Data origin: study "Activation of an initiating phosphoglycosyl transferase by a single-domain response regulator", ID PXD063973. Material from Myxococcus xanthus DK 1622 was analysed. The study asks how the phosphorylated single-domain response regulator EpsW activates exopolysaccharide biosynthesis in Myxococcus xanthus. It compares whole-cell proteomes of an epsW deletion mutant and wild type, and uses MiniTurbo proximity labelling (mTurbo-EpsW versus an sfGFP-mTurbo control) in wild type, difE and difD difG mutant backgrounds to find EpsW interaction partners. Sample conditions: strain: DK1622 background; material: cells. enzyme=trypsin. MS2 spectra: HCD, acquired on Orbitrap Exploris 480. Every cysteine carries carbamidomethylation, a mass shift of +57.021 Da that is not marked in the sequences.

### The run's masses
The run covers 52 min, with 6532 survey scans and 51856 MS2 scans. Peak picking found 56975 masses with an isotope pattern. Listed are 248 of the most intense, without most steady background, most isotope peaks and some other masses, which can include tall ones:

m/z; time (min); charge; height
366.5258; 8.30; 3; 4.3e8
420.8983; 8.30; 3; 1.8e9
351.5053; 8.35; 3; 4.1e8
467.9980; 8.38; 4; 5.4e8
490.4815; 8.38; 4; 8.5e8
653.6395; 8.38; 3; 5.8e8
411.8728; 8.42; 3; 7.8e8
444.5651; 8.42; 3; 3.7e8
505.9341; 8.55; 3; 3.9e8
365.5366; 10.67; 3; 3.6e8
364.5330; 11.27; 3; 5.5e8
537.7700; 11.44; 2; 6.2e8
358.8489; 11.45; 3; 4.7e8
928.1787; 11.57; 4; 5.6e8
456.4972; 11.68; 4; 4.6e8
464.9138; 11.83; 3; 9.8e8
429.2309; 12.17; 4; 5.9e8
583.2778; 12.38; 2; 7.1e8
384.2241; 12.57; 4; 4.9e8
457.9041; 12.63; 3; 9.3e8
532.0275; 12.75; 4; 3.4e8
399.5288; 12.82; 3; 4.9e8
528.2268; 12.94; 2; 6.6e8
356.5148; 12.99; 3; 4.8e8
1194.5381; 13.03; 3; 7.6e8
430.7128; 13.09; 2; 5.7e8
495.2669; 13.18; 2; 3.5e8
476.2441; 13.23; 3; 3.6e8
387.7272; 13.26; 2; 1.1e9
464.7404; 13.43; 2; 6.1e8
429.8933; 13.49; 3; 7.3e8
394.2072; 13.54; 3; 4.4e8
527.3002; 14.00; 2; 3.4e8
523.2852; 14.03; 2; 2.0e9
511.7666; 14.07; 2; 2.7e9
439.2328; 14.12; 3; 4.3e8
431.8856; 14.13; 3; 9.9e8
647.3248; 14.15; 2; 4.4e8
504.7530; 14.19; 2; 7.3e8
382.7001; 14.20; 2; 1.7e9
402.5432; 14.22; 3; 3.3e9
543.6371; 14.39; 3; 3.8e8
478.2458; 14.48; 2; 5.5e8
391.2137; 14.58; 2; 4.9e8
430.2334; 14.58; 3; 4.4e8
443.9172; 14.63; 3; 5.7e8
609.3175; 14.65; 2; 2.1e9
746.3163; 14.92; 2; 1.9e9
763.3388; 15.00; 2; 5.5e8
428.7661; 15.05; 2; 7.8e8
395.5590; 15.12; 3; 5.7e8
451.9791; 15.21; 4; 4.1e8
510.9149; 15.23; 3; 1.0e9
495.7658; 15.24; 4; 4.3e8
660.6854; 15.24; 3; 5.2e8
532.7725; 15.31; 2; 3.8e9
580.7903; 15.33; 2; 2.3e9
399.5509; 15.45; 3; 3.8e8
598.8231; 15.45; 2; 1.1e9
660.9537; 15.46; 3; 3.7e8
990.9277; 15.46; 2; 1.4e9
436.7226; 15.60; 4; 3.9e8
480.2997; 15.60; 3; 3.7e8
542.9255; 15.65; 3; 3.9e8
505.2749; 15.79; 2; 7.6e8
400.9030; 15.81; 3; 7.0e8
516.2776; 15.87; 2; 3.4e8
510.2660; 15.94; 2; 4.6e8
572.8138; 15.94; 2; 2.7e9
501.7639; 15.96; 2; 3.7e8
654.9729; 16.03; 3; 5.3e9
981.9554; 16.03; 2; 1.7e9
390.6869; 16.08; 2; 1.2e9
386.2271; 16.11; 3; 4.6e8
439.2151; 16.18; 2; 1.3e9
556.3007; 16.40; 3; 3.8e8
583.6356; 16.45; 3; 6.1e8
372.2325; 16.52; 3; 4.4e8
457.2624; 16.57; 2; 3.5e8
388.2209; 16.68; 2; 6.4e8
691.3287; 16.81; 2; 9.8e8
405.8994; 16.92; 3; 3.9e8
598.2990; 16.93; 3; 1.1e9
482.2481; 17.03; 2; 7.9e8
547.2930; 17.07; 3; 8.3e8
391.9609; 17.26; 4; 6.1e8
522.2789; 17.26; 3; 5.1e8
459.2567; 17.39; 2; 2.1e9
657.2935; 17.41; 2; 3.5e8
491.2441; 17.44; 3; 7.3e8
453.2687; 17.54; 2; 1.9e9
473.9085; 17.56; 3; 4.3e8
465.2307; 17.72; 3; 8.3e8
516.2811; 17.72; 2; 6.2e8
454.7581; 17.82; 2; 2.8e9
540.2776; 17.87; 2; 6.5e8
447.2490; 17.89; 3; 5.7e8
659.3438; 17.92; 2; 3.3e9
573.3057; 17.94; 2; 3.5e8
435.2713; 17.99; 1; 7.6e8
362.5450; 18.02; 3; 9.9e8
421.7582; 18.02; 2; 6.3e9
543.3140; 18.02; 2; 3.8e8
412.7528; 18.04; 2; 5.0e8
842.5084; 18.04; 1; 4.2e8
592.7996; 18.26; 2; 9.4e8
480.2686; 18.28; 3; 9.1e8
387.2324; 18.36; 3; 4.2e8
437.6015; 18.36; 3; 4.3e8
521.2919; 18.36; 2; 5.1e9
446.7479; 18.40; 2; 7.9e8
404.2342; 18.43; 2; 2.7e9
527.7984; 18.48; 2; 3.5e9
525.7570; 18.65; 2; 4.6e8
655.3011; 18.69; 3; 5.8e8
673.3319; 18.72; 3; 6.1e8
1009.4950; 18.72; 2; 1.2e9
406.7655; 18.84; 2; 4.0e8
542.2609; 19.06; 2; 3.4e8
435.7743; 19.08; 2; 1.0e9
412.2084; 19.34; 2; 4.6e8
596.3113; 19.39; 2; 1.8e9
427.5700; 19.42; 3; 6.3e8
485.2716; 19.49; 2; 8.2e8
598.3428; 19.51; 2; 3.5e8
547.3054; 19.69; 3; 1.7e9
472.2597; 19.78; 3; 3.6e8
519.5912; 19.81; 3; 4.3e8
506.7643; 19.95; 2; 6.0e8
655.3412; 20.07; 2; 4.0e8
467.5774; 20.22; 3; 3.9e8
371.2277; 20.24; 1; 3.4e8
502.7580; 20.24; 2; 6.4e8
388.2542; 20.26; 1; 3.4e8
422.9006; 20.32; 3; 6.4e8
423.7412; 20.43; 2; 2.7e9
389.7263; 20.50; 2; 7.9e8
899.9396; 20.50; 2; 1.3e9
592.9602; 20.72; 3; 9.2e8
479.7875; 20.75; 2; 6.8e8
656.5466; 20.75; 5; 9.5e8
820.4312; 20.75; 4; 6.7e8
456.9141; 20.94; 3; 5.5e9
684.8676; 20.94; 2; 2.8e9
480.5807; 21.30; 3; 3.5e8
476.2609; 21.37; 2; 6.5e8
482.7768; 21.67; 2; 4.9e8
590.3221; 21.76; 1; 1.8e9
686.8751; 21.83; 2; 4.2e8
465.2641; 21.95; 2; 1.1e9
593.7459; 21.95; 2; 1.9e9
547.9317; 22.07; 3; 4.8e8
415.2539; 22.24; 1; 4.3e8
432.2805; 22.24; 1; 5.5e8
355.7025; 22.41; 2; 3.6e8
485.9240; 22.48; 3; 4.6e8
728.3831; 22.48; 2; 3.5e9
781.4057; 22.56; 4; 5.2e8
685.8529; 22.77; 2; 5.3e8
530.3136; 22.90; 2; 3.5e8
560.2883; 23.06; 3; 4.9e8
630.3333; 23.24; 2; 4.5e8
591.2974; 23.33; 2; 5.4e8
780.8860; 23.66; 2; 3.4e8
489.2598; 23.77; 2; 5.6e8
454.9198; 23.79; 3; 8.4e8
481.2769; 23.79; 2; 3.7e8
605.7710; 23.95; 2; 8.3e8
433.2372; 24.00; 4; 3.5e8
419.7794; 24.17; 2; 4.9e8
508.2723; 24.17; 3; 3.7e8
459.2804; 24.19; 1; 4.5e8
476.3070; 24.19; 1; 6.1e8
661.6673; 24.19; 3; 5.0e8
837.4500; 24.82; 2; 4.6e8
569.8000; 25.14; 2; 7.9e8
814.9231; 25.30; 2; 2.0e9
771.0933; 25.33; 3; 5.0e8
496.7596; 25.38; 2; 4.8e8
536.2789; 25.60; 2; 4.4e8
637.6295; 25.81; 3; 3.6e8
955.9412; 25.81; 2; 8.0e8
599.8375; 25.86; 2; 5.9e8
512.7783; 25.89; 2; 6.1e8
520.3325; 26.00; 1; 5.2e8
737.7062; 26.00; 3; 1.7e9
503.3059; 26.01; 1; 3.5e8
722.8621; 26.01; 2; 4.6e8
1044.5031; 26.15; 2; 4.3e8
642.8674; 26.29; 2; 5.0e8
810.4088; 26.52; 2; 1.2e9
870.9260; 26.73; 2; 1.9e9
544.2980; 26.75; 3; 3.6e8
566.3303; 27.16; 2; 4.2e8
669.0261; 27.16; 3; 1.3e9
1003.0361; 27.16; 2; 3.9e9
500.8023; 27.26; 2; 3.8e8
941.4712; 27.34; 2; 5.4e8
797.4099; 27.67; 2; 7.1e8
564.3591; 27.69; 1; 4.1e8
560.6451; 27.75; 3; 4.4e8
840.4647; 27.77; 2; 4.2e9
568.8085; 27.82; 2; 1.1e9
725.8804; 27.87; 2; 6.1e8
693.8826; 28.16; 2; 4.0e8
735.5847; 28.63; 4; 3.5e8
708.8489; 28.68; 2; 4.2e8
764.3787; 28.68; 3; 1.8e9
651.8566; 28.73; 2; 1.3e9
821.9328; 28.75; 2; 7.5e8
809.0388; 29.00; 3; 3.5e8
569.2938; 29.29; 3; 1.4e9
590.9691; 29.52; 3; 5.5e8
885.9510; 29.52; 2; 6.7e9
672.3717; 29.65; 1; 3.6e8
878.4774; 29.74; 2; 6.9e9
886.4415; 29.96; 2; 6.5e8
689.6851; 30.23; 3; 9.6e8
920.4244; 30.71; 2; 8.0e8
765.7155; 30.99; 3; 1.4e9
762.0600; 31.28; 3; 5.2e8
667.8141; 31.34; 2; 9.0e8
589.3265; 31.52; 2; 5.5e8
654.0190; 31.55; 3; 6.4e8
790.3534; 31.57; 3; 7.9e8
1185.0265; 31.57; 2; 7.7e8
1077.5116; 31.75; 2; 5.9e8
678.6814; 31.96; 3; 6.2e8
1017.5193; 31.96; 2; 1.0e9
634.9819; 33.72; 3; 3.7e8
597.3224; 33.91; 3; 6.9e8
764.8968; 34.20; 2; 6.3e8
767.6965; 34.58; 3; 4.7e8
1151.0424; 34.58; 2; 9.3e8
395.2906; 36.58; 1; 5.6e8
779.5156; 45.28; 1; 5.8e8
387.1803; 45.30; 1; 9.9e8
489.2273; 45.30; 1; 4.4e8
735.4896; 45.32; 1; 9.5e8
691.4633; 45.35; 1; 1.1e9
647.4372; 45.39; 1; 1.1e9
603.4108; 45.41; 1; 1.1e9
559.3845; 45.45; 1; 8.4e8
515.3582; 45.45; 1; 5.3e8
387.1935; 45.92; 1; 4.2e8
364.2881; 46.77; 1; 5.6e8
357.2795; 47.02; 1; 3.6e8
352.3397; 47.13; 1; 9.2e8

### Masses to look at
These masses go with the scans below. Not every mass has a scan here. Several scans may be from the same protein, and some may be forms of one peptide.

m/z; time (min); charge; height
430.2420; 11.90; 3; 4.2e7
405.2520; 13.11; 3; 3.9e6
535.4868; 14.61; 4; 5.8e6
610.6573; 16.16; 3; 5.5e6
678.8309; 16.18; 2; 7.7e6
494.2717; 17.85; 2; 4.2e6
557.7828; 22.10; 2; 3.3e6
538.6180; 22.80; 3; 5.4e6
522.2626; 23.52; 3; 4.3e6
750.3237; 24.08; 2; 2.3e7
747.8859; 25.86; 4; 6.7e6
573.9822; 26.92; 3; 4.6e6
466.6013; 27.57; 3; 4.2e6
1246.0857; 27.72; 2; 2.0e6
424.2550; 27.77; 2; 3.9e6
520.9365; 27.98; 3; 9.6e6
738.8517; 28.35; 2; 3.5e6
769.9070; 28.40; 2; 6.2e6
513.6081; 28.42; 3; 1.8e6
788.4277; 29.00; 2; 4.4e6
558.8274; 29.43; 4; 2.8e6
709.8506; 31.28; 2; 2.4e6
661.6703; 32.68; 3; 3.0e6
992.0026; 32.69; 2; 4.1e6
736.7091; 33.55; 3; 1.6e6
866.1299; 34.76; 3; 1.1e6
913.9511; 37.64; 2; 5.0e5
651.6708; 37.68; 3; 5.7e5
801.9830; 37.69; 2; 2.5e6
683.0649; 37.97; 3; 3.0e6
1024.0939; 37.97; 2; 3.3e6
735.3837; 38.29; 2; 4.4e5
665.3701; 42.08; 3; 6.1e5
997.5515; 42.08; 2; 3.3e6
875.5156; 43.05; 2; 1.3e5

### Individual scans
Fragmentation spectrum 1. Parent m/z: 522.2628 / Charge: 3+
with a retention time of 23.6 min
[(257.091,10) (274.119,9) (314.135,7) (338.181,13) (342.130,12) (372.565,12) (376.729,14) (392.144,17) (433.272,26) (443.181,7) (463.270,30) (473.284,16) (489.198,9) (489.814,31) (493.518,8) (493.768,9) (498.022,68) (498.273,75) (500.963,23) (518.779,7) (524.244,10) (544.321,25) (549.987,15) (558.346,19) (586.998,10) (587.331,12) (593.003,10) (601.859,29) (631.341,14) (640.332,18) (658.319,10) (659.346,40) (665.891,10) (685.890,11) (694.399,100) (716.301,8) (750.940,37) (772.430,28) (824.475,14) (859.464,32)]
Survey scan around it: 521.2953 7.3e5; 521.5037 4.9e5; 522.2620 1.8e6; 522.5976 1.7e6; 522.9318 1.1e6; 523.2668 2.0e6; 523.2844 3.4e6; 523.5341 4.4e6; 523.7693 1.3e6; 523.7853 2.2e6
Fragment assignments: 338.18 y2 | 640.33 b6 | 524.24 b5-NH3
Top hit: SAERPVPLDFDYR (about even, 60%)

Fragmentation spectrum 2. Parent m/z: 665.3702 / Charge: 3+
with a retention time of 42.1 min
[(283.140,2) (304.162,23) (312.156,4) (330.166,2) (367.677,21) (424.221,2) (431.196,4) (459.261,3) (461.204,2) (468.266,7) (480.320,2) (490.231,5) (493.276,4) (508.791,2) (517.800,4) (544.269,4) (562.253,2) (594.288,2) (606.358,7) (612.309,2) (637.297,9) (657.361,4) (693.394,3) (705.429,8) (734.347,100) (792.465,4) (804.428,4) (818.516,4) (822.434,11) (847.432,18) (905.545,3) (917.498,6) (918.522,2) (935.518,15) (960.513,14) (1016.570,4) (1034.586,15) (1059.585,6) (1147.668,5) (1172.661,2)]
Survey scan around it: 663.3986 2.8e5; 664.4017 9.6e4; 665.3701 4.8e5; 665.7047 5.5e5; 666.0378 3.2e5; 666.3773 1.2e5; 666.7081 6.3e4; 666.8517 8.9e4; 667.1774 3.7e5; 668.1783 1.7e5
Fragment assignments: 304.16 y2 | 490.23 y4 | 637.30 y5 | 734.35 y6 | 367.68 y6²⁺ | 847.43 y7 | 424.22 y7²⁺ | 960.51 y8 | 1059.59 y9 | 1172.66 y10 | 330.17 b3 | 612.31 b6 | 822.43 b8 | 935.52 b9 | 1034.59 b10 | 1147.67 b11 | 312.16 b3-H2O | 594.29 b6-H2O | 804.43 b8-H2O | 917.50 b9-H2O | 1016.57 b10-H2O | 283.14 internal PQG | 431.20 internal PFAD | 493.28 internal PQGPI | 606.36 internal PQGPII
Top hit: ELSPQGPIIVLLPFADER (almost certain, 99%)

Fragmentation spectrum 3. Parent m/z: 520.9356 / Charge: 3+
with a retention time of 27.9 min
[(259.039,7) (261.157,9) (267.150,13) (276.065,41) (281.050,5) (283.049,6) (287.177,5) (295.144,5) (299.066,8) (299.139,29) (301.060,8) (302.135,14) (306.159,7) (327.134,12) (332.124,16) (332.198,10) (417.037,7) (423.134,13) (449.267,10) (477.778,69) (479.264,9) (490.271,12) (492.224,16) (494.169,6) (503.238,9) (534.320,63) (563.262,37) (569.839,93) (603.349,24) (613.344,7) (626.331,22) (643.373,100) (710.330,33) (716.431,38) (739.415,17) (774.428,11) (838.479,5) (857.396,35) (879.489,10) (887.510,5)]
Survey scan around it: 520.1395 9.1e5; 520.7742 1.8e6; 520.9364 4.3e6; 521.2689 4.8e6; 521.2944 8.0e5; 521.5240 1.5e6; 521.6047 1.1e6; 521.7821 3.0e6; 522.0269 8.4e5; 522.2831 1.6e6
Fragment assignments: 287.18 y4²⁺ | 449.27 y8²⁺ | 477.78 y9²⁺ | 534.32 y10²⁺ | 569.84 y11²⁺ | 643.37 y12²⁺ | 276.07 b2 | 423.13 b3 | 494.17 b4 | 613.34 y5-NH3 | 332.20 internal FAL | 492.22 internal CFAL
Top hit: DCFALGGPLGELRR (highly likely, 90%)

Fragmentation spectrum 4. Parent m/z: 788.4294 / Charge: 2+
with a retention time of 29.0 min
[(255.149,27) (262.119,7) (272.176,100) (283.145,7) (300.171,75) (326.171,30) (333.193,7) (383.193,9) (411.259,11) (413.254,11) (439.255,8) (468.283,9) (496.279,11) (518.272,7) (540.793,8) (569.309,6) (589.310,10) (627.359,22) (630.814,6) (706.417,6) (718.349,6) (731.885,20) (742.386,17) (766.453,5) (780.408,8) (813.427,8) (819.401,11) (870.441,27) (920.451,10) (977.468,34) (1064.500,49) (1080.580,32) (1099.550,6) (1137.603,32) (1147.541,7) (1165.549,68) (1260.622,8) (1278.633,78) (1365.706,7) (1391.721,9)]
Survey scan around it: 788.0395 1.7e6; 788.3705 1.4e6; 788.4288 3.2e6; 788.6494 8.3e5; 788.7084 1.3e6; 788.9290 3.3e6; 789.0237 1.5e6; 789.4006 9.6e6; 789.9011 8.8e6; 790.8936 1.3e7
Fragment assignments: 272.18 y2 | 627.36 y6 | 742.39 y7 | 813.43 y8 | 870.44 y9 | 1080.58 y11 | 540.79 y11²⁺ | 1137.60 y12 | 569.31 y12²⁺ | 1365.71 y14 | 731.89 y15²⁺ | 326.17 b3 | 439.26 b4 | 496.28 b5 | 706.42 b7 | 255.15 y2-NH3 | 411.26 a4 | 468.28 a5 | 383.19 internal PDLG
Top hit: LPDLGPIGAN(+0.98)GLANPR (highly likely, 95%)

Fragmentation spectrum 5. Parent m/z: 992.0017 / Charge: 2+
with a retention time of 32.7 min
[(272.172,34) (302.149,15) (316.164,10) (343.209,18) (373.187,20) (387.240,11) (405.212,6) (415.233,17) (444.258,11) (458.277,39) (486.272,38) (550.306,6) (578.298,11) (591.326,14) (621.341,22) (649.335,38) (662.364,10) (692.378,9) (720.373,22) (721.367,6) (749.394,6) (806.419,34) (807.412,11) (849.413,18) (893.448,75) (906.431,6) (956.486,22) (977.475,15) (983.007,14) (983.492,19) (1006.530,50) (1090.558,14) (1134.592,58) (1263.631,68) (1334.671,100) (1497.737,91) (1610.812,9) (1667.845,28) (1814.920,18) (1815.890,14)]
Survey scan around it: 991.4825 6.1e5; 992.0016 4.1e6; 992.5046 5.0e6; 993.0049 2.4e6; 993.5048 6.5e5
Fragment assignments: 272.17 y2 | 343.21 y3 | 444.26 y4 | 591.33 y5 | 662.36 y6 | 749.39 y7 | 806.42 y8 | 893.45 y9 | 1006.53 y10 | 1134.59 y11 | 1263.63 y12 | 1334.67 y13 | 1497.74 y14 | 1610.81 y15 | 1667.85 y16 | 1814.92 y17 | 956.49 y18²⁺ | 316.16 b3 | 373.19 b4 | 486.27 b5 | 649.34 b6 | 720.37 b7 | 849.41 b8 | 977.48 b9 | 1090.56 b10 | 458.28 a5 | 621.34 a6 | 692.38 a7 | 983.01 prec-H2O²⁺ | 983.49 prec-NH3²⁺ | 302.15 internal PFG | 405.21 internal GLYA | 415.23 internal PFGL | 578.30 internal PFGLY
Top hit: APFGLYAEQLSGSAFTAPR (almost certain, 99%)

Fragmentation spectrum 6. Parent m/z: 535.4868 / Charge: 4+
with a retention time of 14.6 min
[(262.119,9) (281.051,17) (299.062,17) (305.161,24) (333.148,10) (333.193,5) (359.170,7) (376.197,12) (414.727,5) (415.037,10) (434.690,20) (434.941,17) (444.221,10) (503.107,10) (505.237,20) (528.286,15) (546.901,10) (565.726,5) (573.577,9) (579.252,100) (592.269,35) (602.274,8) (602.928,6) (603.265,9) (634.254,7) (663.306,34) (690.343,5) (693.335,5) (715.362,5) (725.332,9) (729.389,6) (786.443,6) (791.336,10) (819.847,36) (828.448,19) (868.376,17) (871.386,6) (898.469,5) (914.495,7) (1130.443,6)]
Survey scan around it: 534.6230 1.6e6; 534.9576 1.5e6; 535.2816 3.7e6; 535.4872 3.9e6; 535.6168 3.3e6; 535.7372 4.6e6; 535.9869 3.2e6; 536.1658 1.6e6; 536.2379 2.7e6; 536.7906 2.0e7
Fragment assignments: 444.22 y4 | 725.33 y7 | 1130.44 y10 | 565.73 y10²⁺ | 634.25 y11²⁺ | 791.34 y15²⁺ | 819.85 y16²⁺ | 546.90 y16³⁺ | 868.38 y17²⁺ | 579.25 y17³⁺ | 602.93 y18³⁺ | 262.12 internal GGF | 603.27 y18³⁺ iso1
Top hit: AGGFAPGGGSLHNCMSGHGPDR (highly likely, 90%)

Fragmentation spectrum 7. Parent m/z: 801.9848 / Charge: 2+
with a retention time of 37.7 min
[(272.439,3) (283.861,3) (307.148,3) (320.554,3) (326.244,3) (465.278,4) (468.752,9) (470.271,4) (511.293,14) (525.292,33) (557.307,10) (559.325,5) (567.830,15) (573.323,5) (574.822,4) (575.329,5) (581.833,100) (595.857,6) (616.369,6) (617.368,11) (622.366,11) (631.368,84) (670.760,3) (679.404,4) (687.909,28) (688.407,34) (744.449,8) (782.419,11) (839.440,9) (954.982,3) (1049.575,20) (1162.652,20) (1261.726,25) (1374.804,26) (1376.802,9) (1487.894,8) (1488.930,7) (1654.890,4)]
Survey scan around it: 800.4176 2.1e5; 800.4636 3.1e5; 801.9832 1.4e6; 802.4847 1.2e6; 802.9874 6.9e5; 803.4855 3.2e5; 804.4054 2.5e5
Fragment assignments: 470.27 b4 | 557.31 b5 | 782.42 b7 | 839.44 b8 | 468.75 b9²⁺ | 1049.58 b10 | 525.29 b10²⁺ | 1162.65 b11 | 581.83 b11²⁺ | 1261.73 b12 | 631.37 b12²⁺ | 1374.80 b13 | 687.91 b13²⁺ | 1487.89 b14 | 744.45 b14²⁺ | 573.32 b11-NH3²⁺ | 622.37 b12-H2O²⁺ | 679.40 b13-NH3²⁺ | 326.24 internal IIV | 688.41 b13²⁺ iso1
Top hit: ARELSPQGPIIVLLP (almost certain, 99%)

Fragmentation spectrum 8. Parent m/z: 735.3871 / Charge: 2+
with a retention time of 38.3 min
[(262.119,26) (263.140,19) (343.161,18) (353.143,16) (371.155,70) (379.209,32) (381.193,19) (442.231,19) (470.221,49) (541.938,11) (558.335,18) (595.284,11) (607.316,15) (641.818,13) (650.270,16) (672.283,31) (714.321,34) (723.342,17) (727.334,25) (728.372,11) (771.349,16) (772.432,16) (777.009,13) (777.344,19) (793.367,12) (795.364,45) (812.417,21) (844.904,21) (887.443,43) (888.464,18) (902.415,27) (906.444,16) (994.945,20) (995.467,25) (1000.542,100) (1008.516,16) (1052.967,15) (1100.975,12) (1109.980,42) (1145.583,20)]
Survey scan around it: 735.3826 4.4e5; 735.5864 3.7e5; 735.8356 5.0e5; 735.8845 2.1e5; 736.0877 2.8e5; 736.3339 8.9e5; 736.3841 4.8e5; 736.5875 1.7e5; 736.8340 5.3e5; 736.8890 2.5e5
Fragment assignments: 558.34 y5 | 772.43 y7 | 1000.54 y9 | 371.16 b4 | 470.22 b5 | 353.14 b4-H2O | 343.16 a4 | 442.23 a5
Top hit: (-17.03)-QSTAVLDDVAQALR (highly likely, 90%)
Probable co-eluting peptide: GFGFIAQDDGGADVFCHHTAIQTDGFR (4+), giving 262.12 b3 | 379.21 y3 | 595.28 y5 | 723.34 y6 | 1008.52 y9

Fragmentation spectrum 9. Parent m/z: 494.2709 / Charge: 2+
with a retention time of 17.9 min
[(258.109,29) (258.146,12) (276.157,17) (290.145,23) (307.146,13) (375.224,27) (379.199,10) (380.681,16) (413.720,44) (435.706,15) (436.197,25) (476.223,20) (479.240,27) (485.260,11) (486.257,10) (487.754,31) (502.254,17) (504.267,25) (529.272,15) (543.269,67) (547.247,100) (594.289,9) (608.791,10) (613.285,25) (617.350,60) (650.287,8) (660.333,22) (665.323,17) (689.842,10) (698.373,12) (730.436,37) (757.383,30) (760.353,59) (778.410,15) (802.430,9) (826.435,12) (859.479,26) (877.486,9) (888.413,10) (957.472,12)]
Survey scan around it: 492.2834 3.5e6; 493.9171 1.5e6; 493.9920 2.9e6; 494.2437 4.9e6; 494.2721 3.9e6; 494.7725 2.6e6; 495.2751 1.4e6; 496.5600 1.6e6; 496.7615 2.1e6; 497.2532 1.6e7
Fragment assignments: 276.16 y2 | 375.22 y3 | 504.27 y4 | 617.35 y5 | 730.44 y6 | 859.48 y7 | 258.11 b3 | 258.15 y2-H2O | 486.26 y4-H2O | 485.26 internal EIIE
Top hit: GAEIIEVEK (almost certain, 99%)
Probable co-eluting peptide: LNHHPVQMQMPIGAEDR (4+), giving 290.15 y2 | 502.25 b4 | 547.25 y5 | 660.33 y6 | 698.37 b6 | 757.38 y7 | 826.44 b7 | 957.47 b8

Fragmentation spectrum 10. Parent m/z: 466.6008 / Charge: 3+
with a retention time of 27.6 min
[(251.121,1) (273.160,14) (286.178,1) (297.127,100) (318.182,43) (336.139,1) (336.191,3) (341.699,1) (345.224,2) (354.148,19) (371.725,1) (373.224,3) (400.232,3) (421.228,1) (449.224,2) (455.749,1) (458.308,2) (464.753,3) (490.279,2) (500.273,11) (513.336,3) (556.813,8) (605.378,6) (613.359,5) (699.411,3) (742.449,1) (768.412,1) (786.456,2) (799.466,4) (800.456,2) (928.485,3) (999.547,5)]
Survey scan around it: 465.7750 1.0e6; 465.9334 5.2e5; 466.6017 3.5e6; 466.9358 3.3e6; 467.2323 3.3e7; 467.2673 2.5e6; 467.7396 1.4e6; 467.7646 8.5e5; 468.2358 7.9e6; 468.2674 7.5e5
Fragment assignments: 345.22 y3 | 458.31 y4 | 605.38 y5 | 742.45 y6 | 371.73 y6²⁺ | 799.47 y7 | 400.23 y7²⁺ | 928.49 y8 | 464.75 y8²⁺ | 999.55 y9 | 500.27 y9²⁺ | 556.81 y10²⁺ | 613.36 y11²⁺ | 286.18 b3 | 455.75 y8-H2O²⁺
Top hit: TALLAEGHFLIGR (almost certain, 99%)

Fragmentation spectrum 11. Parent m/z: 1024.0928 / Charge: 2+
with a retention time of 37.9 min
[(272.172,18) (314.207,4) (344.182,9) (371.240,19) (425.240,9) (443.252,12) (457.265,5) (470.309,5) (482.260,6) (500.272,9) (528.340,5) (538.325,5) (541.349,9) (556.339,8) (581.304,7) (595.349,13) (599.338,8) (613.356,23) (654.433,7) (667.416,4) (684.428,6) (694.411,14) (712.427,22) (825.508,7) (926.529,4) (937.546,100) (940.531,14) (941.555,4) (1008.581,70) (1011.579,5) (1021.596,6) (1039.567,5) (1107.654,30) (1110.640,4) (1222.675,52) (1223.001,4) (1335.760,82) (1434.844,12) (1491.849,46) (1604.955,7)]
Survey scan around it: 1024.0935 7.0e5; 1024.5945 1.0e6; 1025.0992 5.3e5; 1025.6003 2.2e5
Fragment assignments: 272.17 y2 | 371.24 y3 | 470.31 y4 | 541.35 y5 | 654.43 y6 | 937.55 y9 | 1008.58 y10 | 1107.65 y11 | 1222.68 y12 | 1335.76 y13 | 1434.84 y14 | 1491.85 y15 | 1604.96 y16 | 314.21 b3 | 443.25 b4 | 556.34 b5 | 613.36 b6 | 712.43 b7 | 825.51 b8 | 940.53 b9 | 1110.64 b11 | 425.24 b4-H2O | 538.33 b5-H2O | 595.35 b6-H2O | 694.41 b7-H2O | 1021.60 b10-H2O | 528.34 a5 | 684.43 a7 | 344.18 internal TEL
Top hit: LVTELGVLDVAPGEIAVVPR (almost certain, 99%)

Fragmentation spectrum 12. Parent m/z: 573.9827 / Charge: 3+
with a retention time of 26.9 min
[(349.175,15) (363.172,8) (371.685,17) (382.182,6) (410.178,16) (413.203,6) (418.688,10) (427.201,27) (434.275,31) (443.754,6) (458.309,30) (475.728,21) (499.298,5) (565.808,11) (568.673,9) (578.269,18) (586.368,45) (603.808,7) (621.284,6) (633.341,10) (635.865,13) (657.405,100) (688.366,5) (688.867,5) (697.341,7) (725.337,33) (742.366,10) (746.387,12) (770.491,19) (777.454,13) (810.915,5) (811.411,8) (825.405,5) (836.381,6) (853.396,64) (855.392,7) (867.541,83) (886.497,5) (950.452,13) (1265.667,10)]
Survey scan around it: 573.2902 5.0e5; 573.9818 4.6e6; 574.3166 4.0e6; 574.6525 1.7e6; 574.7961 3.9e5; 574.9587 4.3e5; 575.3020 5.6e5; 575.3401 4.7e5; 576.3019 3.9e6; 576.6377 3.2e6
Fragment assignments: 458.31 y4 | 586.37 y5 | 657.41 y6 | 770.49 y7 | 867.54 y8 | 434.28 y8²⁺ | 410.18 b4 | 578.27 b6 | 725.34 b7 | 363.17 b7²⁺ | 853.40 b8 | 427.20 b8²⁺ | 950.45 b9 | 475.73 b9²⁺ | 418.69 b8-NH3²⁺ | 382.18 a4 | 697.34 a7 | 825.41 a8
Top hit: SANHPAFQPLAQGLLR (almost certain, 99%)

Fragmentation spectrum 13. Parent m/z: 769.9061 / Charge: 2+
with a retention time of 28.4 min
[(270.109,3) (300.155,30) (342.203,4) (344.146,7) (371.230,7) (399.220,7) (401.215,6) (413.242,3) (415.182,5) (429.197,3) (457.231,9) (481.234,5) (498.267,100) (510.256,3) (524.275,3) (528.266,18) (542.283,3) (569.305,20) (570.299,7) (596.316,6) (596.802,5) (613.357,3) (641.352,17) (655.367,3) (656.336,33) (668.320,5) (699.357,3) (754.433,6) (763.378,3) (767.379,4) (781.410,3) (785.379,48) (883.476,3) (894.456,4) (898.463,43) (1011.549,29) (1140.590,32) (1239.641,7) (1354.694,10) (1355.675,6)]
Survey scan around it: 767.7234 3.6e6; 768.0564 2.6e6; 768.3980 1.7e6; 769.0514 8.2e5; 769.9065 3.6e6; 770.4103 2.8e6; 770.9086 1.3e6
Fragment assignments: 401.22 y3 | 498.27 y4 | 569.31 y5 | 656.34 y6 | 785.38 y7 | 898.46 y8 | 1011.55 y9 | 1140.59 y10 | 1354.69 y12 | 300.16 b3 | 399.22 b4 | 528.27 b5 | 641.35 b6 | 754.43 b7 | 883.48 b8 | 510.26 b5-H2O | 371.23 a4 | 613.36 a6 | 342.20 internal VEL | 344.15 internal DVE | 457.23 internal LDVE
Top hit: ALDVELLESAPPER (almost certain, 99%)

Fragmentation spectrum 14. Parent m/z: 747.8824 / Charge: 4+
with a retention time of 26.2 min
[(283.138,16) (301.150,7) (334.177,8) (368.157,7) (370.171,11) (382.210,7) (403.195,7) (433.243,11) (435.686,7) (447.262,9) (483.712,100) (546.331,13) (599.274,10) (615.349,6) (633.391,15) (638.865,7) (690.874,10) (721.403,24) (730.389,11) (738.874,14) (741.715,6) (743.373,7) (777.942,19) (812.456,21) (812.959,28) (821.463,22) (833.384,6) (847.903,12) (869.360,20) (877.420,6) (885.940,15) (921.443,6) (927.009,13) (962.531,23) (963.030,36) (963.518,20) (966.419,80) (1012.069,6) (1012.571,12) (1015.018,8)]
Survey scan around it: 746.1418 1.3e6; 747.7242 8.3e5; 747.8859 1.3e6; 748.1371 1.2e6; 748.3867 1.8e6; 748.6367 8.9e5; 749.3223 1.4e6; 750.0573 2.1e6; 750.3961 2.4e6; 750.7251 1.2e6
Fragment assignments: 368.16 y3 | 869.36 y8 | 966.42 y9 | 483.71 y9²⁺ | 847.90 y17²⁺ | 721.40 b14²⁺ | 777.94 b15²⁺ | 821.46 b16²⁺ | 927.01 b19²⁺ | 962.53 b20²⁺ | 1012.07 b21²⁺ | 638.87 b13-H2O²⁺ | 812.46 b16-H2O²⁺ | 283.14 internal PGGA | 334.18 internal SVF | 382.21 internal PGGAV | 447.26 internal SVFI | 812.96 b16-H2O²⁺ iso1 | 963.03 b20²⁺ iso1 | 1012.57 b21²⁺ iso1
Top hit: VLLAHVPGHPSSVFISPGGAVPPSTESPHD (highly likely, 90%)

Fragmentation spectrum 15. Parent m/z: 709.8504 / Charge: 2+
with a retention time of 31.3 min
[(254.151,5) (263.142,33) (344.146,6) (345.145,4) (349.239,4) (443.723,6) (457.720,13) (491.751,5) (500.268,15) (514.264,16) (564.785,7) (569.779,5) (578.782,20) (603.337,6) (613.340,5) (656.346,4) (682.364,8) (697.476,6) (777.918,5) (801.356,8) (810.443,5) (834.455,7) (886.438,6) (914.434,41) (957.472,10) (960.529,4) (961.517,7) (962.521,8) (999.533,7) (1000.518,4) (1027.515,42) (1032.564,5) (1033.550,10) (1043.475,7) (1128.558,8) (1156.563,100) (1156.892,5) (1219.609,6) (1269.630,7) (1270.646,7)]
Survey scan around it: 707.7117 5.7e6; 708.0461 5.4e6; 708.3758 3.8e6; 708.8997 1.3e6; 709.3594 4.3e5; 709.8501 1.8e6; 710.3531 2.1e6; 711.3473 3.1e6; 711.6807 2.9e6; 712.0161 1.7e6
Fragment assignments: nothing assigned
Top hit: not identified

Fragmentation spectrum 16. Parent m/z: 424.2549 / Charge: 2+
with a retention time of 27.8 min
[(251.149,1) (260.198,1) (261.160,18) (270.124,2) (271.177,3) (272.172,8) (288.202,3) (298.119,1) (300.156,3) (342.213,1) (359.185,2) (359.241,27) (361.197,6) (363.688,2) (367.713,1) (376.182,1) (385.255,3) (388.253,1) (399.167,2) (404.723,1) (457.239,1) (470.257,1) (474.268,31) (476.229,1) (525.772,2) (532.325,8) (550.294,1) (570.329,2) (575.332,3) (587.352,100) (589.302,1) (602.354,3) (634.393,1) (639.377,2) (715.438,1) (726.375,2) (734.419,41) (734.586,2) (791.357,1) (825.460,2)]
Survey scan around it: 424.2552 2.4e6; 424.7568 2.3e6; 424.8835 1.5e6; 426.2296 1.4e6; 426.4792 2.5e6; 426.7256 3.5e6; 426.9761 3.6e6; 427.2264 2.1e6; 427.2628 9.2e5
Fragment assignments: 288.20 y2 | 359.24 y3 | 474.27 y4 | 587.35 y5 | 734.42 y6 | 367.71 y6²⁺ | 261.16 b2 | 271.18 y2-NH3 | 342.21 y3-NH3 | 457.24 y4-NH3 | 570.33 y5-NH3 | 300.16 internal LDA
Top hit: LFLDAIR (highly likely, 95%)

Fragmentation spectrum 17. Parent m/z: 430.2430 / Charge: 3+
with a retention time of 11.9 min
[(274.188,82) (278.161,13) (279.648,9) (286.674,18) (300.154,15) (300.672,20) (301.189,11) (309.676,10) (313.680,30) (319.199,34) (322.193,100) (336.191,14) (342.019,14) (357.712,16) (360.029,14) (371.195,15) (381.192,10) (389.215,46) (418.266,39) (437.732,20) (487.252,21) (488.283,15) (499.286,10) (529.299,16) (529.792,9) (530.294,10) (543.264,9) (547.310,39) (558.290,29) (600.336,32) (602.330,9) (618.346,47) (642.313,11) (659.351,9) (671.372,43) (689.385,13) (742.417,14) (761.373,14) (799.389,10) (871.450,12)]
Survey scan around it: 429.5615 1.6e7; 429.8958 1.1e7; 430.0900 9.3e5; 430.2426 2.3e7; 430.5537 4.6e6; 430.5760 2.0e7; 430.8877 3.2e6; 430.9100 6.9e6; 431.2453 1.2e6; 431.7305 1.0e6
Fragment assignments: 547.31 y5 | 529.30 b5 | 742.42 b7
Top hit: TEKGLNVTGLEK (about even, 60%)
Probable co-eluting peptide: ALKDAEGNVDVR (3+), giving 274.19 y2 | 389.22 y3 | 488.28 y4 | 499.29 b5 | 602.33 y5 | 659.35 y6 | 799.39 b8

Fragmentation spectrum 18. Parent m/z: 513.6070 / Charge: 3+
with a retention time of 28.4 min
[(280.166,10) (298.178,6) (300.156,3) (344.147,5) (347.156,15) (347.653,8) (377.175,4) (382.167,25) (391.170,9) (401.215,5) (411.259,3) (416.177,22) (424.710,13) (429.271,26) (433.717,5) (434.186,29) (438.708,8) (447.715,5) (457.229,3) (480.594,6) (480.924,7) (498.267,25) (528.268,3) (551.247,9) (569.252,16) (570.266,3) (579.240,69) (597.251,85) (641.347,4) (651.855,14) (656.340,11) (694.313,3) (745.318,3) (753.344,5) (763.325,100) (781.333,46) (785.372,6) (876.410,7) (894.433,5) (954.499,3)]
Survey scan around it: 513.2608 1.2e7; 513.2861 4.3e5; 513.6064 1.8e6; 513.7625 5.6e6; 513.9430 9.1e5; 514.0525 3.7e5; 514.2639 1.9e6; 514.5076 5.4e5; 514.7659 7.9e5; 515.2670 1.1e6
Same neutral mass as scan 13, in a different charge state and at about the same time. Recurring here: scan 13's b3, b5, b6, y3, y4, y6 and y7.
Fragment assignments: 401.22 y3 | 498.27 y4 | 656.34 y6 | 785.37 y7 | 300.16 b3 | 528.27 b5 | 641.35 b6
Top hit: ALDVELLESAPPER (highly likely, 85%)

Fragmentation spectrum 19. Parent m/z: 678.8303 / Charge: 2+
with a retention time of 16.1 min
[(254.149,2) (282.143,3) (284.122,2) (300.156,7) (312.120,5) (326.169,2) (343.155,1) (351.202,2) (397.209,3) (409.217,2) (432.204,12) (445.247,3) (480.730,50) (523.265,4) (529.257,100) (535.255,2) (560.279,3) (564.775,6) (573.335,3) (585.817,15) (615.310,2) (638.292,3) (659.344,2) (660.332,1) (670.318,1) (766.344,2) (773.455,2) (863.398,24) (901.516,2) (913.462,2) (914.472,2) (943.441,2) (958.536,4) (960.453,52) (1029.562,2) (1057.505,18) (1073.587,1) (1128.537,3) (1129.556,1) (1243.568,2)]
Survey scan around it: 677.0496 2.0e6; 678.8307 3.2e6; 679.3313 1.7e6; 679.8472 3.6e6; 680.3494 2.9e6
Fragment assignments: 409.22 y3 | 523.27 y4 | 638.29 y5 | 766.34 y6 | 863.40 y7 | 432.20 y7²⁺ | 960.45 y8 | 480.73 y8²⁺ | 1057.51 y9 | 529.26 y9²⁺ | 1128.54 y10 | 564.78 y10²⁺ | 1243.57 y11 | 300.16 b3 | 397.21 b4 | 282.14 b3-H2O | 670.32 prec-NH3²⁺ | 284.12 internal DAP | 535.26 internal PPPQD
Top hit: LDAPPPQDNSFR (almost certain, 99%)

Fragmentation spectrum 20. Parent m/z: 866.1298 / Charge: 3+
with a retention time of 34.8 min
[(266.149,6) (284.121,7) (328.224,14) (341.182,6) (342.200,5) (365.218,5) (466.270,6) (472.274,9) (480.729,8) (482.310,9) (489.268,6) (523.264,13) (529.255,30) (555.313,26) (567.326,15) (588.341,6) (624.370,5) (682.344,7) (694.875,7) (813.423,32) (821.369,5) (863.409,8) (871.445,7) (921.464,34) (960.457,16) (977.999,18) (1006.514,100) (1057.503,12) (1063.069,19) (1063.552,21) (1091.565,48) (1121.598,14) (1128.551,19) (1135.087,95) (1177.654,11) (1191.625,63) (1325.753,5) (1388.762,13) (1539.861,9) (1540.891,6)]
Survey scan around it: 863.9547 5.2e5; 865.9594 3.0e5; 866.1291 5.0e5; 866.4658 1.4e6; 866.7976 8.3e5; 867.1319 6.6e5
Against scan 19, this peptide measures about 1239.72 Da heavier. The peaks in common include that scan's y4, y7, y8, y8²⁺, y9, y9²⁺ and y10. Shifted by that mass: that scan's b3 to 1539.86 (b15 here).
Fragment assignments: 523.26 y4 | 863.41 y7 | 960.46 y8 | 480.73 y8²⁺ | 1057.50 y9 | 529.26 y9²⁺ | 1128.55 y10 | 813.42 y14²⁺ | 921.46 y16²⁺ | 978.00 y17²⁺ | 1006.51 y18²⁺ | 1063.07 y19²⁺ | 1091.57 y20²⁺ | 1135.09 y21²⁺ | 1191.63 y22²⁺ | 328.22 b3 | 472.27 b5 | 1539.86 b15 | 624.37 b7-H2O | 266.15 internal APP
Top hit: TLLSGLGITDLRLDAPPPQDNSFR (almost certain, 99%)

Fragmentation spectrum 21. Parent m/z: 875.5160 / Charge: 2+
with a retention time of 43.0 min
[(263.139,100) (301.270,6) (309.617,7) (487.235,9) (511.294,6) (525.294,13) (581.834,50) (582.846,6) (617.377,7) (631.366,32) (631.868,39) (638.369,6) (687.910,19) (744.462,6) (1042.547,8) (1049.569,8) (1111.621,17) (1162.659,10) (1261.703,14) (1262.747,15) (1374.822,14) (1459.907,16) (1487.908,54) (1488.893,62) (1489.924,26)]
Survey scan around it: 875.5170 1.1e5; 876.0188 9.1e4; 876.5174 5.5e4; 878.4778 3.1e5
Compared with scan 7, the neutral mass is about 147.06 Da heavier. The peaks in common include that scan's b11, b11²⁺, b12, b12²⁺, b13, b13²⁺, b14 and b14²⁺.
Fragment assignments: 263.14 y2 | 1049.57 b10 | 525.29 b10²⁺ | 1162.66 b11 | 581.83 b11²⁺ | 1261.70 b12 | 631.37 b12²⁺ | 1374.82 b13 | 687.91 b13²⁺ | 1487.91 b14 | 744.46 b14²⁺ | 1262.75 y12-H2O | 1459.91 a14 | 631.87 b12²⁺ iso1
Top hit: ARELSPQGPIIVLLPF (more likely than not, 80%)

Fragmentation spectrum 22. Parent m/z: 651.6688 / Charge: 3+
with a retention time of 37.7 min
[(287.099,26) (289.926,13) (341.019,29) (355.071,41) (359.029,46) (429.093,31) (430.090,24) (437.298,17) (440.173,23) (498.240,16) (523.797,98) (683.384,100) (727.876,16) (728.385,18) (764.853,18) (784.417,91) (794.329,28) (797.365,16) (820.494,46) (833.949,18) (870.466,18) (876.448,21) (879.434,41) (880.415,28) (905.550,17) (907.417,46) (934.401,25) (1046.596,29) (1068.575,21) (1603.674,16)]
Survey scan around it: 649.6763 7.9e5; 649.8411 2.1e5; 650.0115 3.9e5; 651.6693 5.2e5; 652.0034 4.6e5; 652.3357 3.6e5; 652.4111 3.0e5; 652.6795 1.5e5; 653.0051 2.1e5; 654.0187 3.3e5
Fragment assignments: 820.49 y7 | 1046.60 y9 | 523.80 y9²⁺ | 727.88 y13²⁺ | 784.42 y14²⁺ | 833.95 y15²⁺ | 287.10 b3 | 794.33 b8 | 907.42 b9
Top hit: GDNVLESGLPESFNVLLK plus a sodium ion in place of a proton (+21.982 Da), site not determined (about even, 40%)

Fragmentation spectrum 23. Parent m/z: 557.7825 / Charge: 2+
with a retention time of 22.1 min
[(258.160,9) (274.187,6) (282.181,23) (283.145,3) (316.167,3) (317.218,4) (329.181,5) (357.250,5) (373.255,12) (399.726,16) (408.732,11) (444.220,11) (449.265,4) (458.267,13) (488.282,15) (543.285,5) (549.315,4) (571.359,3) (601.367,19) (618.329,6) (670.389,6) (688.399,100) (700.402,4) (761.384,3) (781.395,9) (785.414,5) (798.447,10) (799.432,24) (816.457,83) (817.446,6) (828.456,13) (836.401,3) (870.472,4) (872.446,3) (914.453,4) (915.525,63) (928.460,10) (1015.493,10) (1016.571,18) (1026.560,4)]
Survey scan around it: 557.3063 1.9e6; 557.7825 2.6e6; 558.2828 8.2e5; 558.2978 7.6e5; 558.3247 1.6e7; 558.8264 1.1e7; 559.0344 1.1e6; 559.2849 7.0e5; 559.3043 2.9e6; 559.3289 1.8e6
Fragment assignments: 357.25 y3 | 618.33 y5 | 781.40 y6 | 928.46 y7 | 1015.49 y8 | 316.17 b3-H2O
Top hit: VSFYTCPIK (highly likely, 90%)
Probable co-eluting peptide: VTVQSLDVVR (2+), giving 274.19 y2 | 373.26 y3 | 488.28 y4 | 601.37 y5 | 688.40 y6 | 816.46 y7 | 915.53 y8 | 1016.57 y9

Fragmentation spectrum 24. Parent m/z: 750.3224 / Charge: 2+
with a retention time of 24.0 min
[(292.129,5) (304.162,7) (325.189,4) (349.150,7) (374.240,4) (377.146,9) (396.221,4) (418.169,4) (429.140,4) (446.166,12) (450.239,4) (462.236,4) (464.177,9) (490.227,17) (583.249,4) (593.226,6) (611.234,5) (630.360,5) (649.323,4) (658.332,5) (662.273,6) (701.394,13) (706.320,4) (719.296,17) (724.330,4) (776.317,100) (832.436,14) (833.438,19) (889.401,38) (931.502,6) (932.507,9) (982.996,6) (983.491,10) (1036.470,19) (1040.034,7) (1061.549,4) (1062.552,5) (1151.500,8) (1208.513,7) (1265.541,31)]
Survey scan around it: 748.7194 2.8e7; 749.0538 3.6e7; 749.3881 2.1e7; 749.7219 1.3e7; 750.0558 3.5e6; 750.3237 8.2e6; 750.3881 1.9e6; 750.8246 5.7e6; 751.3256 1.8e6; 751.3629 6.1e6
Fragment assignments: 304.16 y2 | 490.23 y4 | 662.27 y6 | 719.30 y7 | 776.32 y8 | 889.40 y9 | 1036.47 y10 | 1151.50 y11 | 1208.51 y12 | 1265.54 y13 | 292.13 b3 | 349.15 b4 | 464.18 b5 | 724.33 b7 | 446.17 b5-H2O | 706.32 b7-H2O | 377.15 internal FGGD
Top hit: SFGGDFLGGGDGEER (almost certain, 99%)

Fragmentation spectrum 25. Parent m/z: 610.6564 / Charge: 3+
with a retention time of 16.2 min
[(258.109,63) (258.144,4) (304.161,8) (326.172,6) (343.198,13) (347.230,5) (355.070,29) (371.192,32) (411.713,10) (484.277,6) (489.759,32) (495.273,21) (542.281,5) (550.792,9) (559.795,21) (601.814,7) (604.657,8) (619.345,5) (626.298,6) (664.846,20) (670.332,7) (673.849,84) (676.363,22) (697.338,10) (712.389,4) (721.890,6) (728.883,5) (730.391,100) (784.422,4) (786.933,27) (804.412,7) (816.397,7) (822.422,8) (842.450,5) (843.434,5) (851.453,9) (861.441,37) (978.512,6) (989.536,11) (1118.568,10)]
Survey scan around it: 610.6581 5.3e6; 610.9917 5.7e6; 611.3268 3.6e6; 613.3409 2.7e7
Fragment assignments: 347.23 y3 | 619.35 y7 | 676.36 y8 | 861.44 y10 | 989.54 y11 | 495.27 y11²⁺ | 559.80 y12²⁺ | 673.85 y14²⁺ | 730.39 y15²⁺ | 786.93 y16²⁺ | 851.45 y17²⁺ | 258.11 b3 | 371.19 b4 | 484.28 b5 | 712.39 b7 | 843.43 y10-H2O | 550.79 y12-H2O²⁺ | 664.85 y14-H2O²⁺ | 842.45 y17-H2O²⁺ | 343.20 a4 | 604.66 prec-H2O³⁺ | 258.14 internal EK
Top hit: GAEIIEVEKGQGGSGATVK (almost certain, 99%)

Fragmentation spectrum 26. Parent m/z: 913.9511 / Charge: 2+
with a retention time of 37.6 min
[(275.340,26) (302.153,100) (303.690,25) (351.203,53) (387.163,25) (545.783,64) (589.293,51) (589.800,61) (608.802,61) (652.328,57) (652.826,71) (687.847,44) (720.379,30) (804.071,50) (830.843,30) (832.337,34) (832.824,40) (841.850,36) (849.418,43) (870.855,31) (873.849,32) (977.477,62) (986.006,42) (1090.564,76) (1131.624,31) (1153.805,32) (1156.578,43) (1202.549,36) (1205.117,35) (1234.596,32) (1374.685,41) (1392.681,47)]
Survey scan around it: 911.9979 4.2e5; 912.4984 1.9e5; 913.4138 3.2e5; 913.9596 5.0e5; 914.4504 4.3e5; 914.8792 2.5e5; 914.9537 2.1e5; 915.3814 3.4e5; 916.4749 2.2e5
Against scan 5, this peptide measures about 156.10 Da lighter. The peaks in common include scan 5's b7, b8, b9 and b10.
Fragment assignments: 720.38 b7 | 849.42 b8 | 977.48 b9 | 1090.56 b10 | 1234.60 b12 | 1392.68 b14 | 1374.69 b14-H2O | 302.15 internal PFG
Top hit: APFGLYAEQLSGSAFTAP (highly likely, 90%)

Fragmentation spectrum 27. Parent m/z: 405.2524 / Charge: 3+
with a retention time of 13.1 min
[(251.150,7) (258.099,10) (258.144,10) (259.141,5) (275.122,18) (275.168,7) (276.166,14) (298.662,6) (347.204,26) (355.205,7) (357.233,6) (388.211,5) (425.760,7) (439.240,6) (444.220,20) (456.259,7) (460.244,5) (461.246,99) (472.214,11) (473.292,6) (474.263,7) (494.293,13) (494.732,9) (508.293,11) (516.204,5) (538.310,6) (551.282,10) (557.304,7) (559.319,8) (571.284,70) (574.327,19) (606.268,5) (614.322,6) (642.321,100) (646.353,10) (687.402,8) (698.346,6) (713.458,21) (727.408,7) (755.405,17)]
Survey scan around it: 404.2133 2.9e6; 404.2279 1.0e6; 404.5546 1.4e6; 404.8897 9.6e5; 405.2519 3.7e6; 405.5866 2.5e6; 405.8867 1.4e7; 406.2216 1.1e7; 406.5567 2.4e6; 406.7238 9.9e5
Fragment assignments: 713.46 y7 | 357.23 y7²⁺ | 425.76 y8²⁺ | 494.29 y9²⁺ | 251.15 b4²⁺
Top hit: LIHHPTGIVVK (highly likely, 90%)

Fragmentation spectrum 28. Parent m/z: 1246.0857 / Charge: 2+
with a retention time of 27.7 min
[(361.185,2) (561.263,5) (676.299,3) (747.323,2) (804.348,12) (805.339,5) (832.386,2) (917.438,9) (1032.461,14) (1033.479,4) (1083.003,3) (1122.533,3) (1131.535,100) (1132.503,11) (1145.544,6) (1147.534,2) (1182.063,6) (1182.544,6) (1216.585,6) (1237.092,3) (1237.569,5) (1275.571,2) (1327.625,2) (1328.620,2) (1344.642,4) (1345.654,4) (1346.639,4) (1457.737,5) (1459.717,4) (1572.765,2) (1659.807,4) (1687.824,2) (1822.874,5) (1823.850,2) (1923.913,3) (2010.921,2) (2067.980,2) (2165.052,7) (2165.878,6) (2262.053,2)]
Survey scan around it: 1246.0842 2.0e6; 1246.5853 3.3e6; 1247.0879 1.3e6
Fragment assignments: 361.19 y3 | 561.26 y5 | 676.30 y6 | 747.32 y7 | 804.35 y8 | 917.44 y9 | 1032.46 y10 | 1145.54 y11 | 1216.59 y12 | 1344.64 y13 | 1457.74 y14 | 1572.77 y15 | 1659.81 y16 | 1822.87 y17 | 1923.91 y18 | 2010.92 y19 | 2067.98 y20 | 1083.00 y21²⁺ | 2262.05 y22 | 1131.54 y22²⁺ | 1182.06 y23²⁺ | 832.39 b9 | 1147.53 b12 | 1275.57 b13 | 1346.64 b14 | 1459.72 b15 | 1687.82 b17 | 1327.63 y13-NH3 | 1122.53 y22-H2O²⁺ | 1328.62 b14-H2O | 1237.09 prec-H2O²⁺ | 1237.57 prec-NH3²⁺ | 1345.65 y13 iso1
Top hit: GATPPGSTYSDLQAIDIGADAEEGR (almost certain, 99%)

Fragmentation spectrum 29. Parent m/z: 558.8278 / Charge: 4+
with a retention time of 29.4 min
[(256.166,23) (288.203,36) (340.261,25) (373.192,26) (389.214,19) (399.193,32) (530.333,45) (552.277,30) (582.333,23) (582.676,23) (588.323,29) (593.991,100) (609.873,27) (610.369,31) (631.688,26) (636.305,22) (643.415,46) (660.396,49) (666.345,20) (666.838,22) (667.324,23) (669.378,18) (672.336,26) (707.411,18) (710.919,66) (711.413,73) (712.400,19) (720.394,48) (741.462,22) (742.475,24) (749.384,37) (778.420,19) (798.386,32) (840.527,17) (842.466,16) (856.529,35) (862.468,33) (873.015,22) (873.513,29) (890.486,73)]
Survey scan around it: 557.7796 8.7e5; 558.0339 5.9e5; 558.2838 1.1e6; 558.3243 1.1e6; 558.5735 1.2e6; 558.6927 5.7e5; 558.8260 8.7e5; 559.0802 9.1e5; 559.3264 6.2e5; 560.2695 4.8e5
Fragment assignments: 288.20 y2 | 530.33 y4 | 643.42 y5 | 742.48 y6 | 856.53 y7 | 720.39 y12²⁺ | 890.49 y15²⁺ | 593.99 y15³⁺ | 631.69 y16³⁺ | 669.38 y17³⁺ | 340.26 b3 | 552.28 internal PKDPN
Top hit: ILLLPKDPNDEKNVILEIR (almost certain, 99%)

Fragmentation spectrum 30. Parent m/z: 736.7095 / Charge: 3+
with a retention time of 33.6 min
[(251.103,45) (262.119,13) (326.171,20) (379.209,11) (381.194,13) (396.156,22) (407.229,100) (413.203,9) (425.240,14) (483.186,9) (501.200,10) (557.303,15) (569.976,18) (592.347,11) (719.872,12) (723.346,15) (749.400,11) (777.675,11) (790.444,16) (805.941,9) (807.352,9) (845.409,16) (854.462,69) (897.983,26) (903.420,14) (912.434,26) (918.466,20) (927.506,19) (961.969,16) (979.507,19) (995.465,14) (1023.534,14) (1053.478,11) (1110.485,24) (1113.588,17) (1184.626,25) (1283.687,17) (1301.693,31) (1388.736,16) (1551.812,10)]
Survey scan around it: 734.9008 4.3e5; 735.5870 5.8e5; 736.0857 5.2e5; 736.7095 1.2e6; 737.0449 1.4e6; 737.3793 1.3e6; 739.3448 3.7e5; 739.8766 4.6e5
Fragment assignments: 407.23 y3 | 790.44 y7 | 927.51 y8 | 1113.59 y9 | 557.30 y9²⁺ | 1184.63 y10 | 1283.69 y11 | 749.40 y13²⁺ | 805.94 y14²⁺ | 854.46 y15²⁺ | 897.98 y16²⁺ | 979.51 y17²⁺ | 251.10 b2 | 501.20 b4 | 396.16 b3-H2O | 483.19 b4-H2O | 326.17 internal PLD | 413.20 internal SPLD | 425.24 internal PLDV
Top hit: YSYSPLDVVAWHGNLVPYK (almost certain, 99%)

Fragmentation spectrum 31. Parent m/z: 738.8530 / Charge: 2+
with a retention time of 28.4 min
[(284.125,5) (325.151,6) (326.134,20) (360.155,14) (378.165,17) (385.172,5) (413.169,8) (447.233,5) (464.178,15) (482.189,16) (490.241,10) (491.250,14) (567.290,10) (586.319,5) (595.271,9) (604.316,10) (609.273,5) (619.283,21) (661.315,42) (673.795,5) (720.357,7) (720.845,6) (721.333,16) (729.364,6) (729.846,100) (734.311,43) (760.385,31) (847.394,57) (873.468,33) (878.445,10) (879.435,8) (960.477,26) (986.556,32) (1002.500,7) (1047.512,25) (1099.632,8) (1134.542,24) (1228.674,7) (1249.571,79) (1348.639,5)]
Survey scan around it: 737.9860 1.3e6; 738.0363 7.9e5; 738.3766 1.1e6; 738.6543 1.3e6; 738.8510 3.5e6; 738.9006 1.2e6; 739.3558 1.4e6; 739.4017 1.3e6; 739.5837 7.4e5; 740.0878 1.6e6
Fragment assignments: 490.24 y3 | 619.28 y4 | 734.31 y5 | 847.39 y6 | 960.48 y7 | 1047.51 y8 | 1134.54 y9 | 1249.57 y10 | 1348.64 y11 | 325.15 b3-H2O | 326.13 b3-NH3 | 413.17 b4-NH3 | 729.85 prec-H2O²⁺
Top hit: QVDSSLLDEWER (almost certain, 99%)

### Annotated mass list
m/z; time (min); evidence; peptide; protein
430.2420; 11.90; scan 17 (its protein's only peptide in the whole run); TEKGLNVTGLEK (uncertain); Lipoprotein (Q1DE25), if the peptide is right (rests on one peptide)
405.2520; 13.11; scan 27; LIHHPTGIVVK; prfA
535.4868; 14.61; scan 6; AGGFAPGGGSLHNCMSGHGPDR; hmgA
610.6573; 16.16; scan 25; GAEIIEVEKGQGGSGATVK; DEAD/DEAH box helicase (Q1D3N2)
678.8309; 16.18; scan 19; LDAPPPQDNSFR; Ankyrin repeat protein (Q1DFK8)
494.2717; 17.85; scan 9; GAEIIEVEK; DEAD/DEAH box helicase (Q1D3N2)
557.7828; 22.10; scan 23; VSFYTCPIK; DEAD/DEAH box helicase (Q1D3N2)
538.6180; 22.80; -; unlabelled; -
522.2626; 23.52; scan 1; SAERPVPLDFDYR (uncertain); DEAD/DEAH box helicase (Q1D3N2), if the peptide is right
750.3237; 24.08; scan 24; SFGGDFLGGGDGEER; rpoB
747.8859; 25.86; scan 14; VLLAHVPGHPSSVFISPGGAVPPSTESPHD; Response regulator (Q1D4I8)
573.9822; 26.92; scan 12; SANHPAFQPLAQGLLR; hmgA
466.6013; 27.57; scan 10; TALLAEGHFLIGR; pyrE
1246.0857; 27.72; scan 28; GATPPGSTYSDLQAIDIGADAEEGR; Cytochrome c oxidase, subunit IV (Q1CZE9)
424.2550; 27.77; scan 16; LFLDAIR; pyrE
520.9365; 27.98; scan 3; DCFALGGPLGELRR; Response regulator (Q1D4I8)
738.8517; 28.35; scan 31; QVDSSLLDEWER; DEAD/DEAH box helicase (Q1D3N2)
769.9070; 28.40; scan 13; ALDVELLESAPPER; rpoB
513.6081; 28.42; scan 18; ALDVELLESAPPER; rpoB
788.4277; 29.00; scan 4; LPDLGPIGAN(+0.98)GLANPR; hmgA
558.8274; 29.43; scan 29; ILLLPKDPNDEKNVILEIR; prfA
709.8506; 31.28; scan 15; unlabelled; -
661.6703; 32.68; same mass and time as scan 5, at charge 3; APFGLYAEQLSGSAFTAPR; hmgA
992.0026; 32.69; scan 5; APFGLYAEQLSGSAFTAPR; hmgA
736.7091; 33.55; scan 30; YSYSPLDVVAWHGNLVPYK; hmgA
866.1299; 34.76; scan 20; TLLSGLGITDLRLDAPPPQDNSFR; Ankyrin repeat protein (Q1DFK8)
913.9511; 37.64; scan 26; APFGLYAEQLSGSAFTAP; hmgA
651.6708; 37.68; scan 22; GDNVLESGLPESFNVLLK + a sodium ion in place of a proton (+21.982 Da) (site open) (only a guess); rpoB, if the peptide is right
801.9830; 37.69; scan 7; ARELSPQGPIIVLLP; Response regulator (Q1D4I8)
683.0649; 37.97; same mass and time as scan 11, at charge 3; LVTELGVLDVAPGEIAVVPR; hmgA
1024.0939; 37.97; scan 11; LVTELGVLDVAPGEIAVVPR; hmgA
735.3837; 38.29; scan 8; (-17.03)-QSTAVLDDVAQALR; OmpA domain protein (Q1D1X6)
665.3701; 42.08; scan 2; ELSPQGPIIVLLPFADER; Response regulator (Q1D4I8)
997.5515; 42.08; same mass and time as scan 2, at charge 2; ELSPQGPIIVLLPFADER; Response regulator (Q1D4I8)
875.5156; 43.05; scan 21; ARELSPQGPIIVLLPF (uncertain); Response regulator (Q1D4I8), if the peptide is right

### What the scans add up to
- Scans 2, 3, 7 and 14: 4 peptides of Response regulator (MXAN_4260, Q1D4I8). These scans cover residues 63-82 and 94-137 of its 137 residues. Scan 21 may belong here too.
- Scans 4, 5, 6, 11, 12, 26 and 30: 7 peptides of Homogentisate 1,2-dioxygenase (hmgA, Q1D8L9). These scans cover residues 41-59, 73-88, 169-188, 215-230, 261-279 and 357-378 of its 437 residues.
- Scans 9, 23, 25 and 31: 4 peptides of DEAD/DEAH box helicase (MXAN_4573, Q1D3N2). These scans cover residues 86-94, 494-512 and 694-705 of its 849 residues. Scan 1 may belong here too.
- Scans 10 and 16: 2 peptides of Orotate phosphoribosyltransferase (pyrE, Q1D3H4). These scans cover residues 43-62 of its 188 residues.
- Scans 13, 18 and 24: 2 peptides of DNA-directed RNA polymerase subunit beta (rpoB, Q1D7U3). These scans cover residues 1372-1385 and 1388-1402 of its 1408 residues. Scan 22 may belong here too.
- Scans 19 and 20: 2 peptides of Ankyrin repeat protein (MXAN_0285, Q1DFK8). These scans cover residues 106-129 of its 164 residues.
- Scans 27 and 29: 2 peptides of Peptide chain release factor 1 (prfA, Q1D2Q9). These scans cover residues 96-114 and 243-253 of its 362 residues.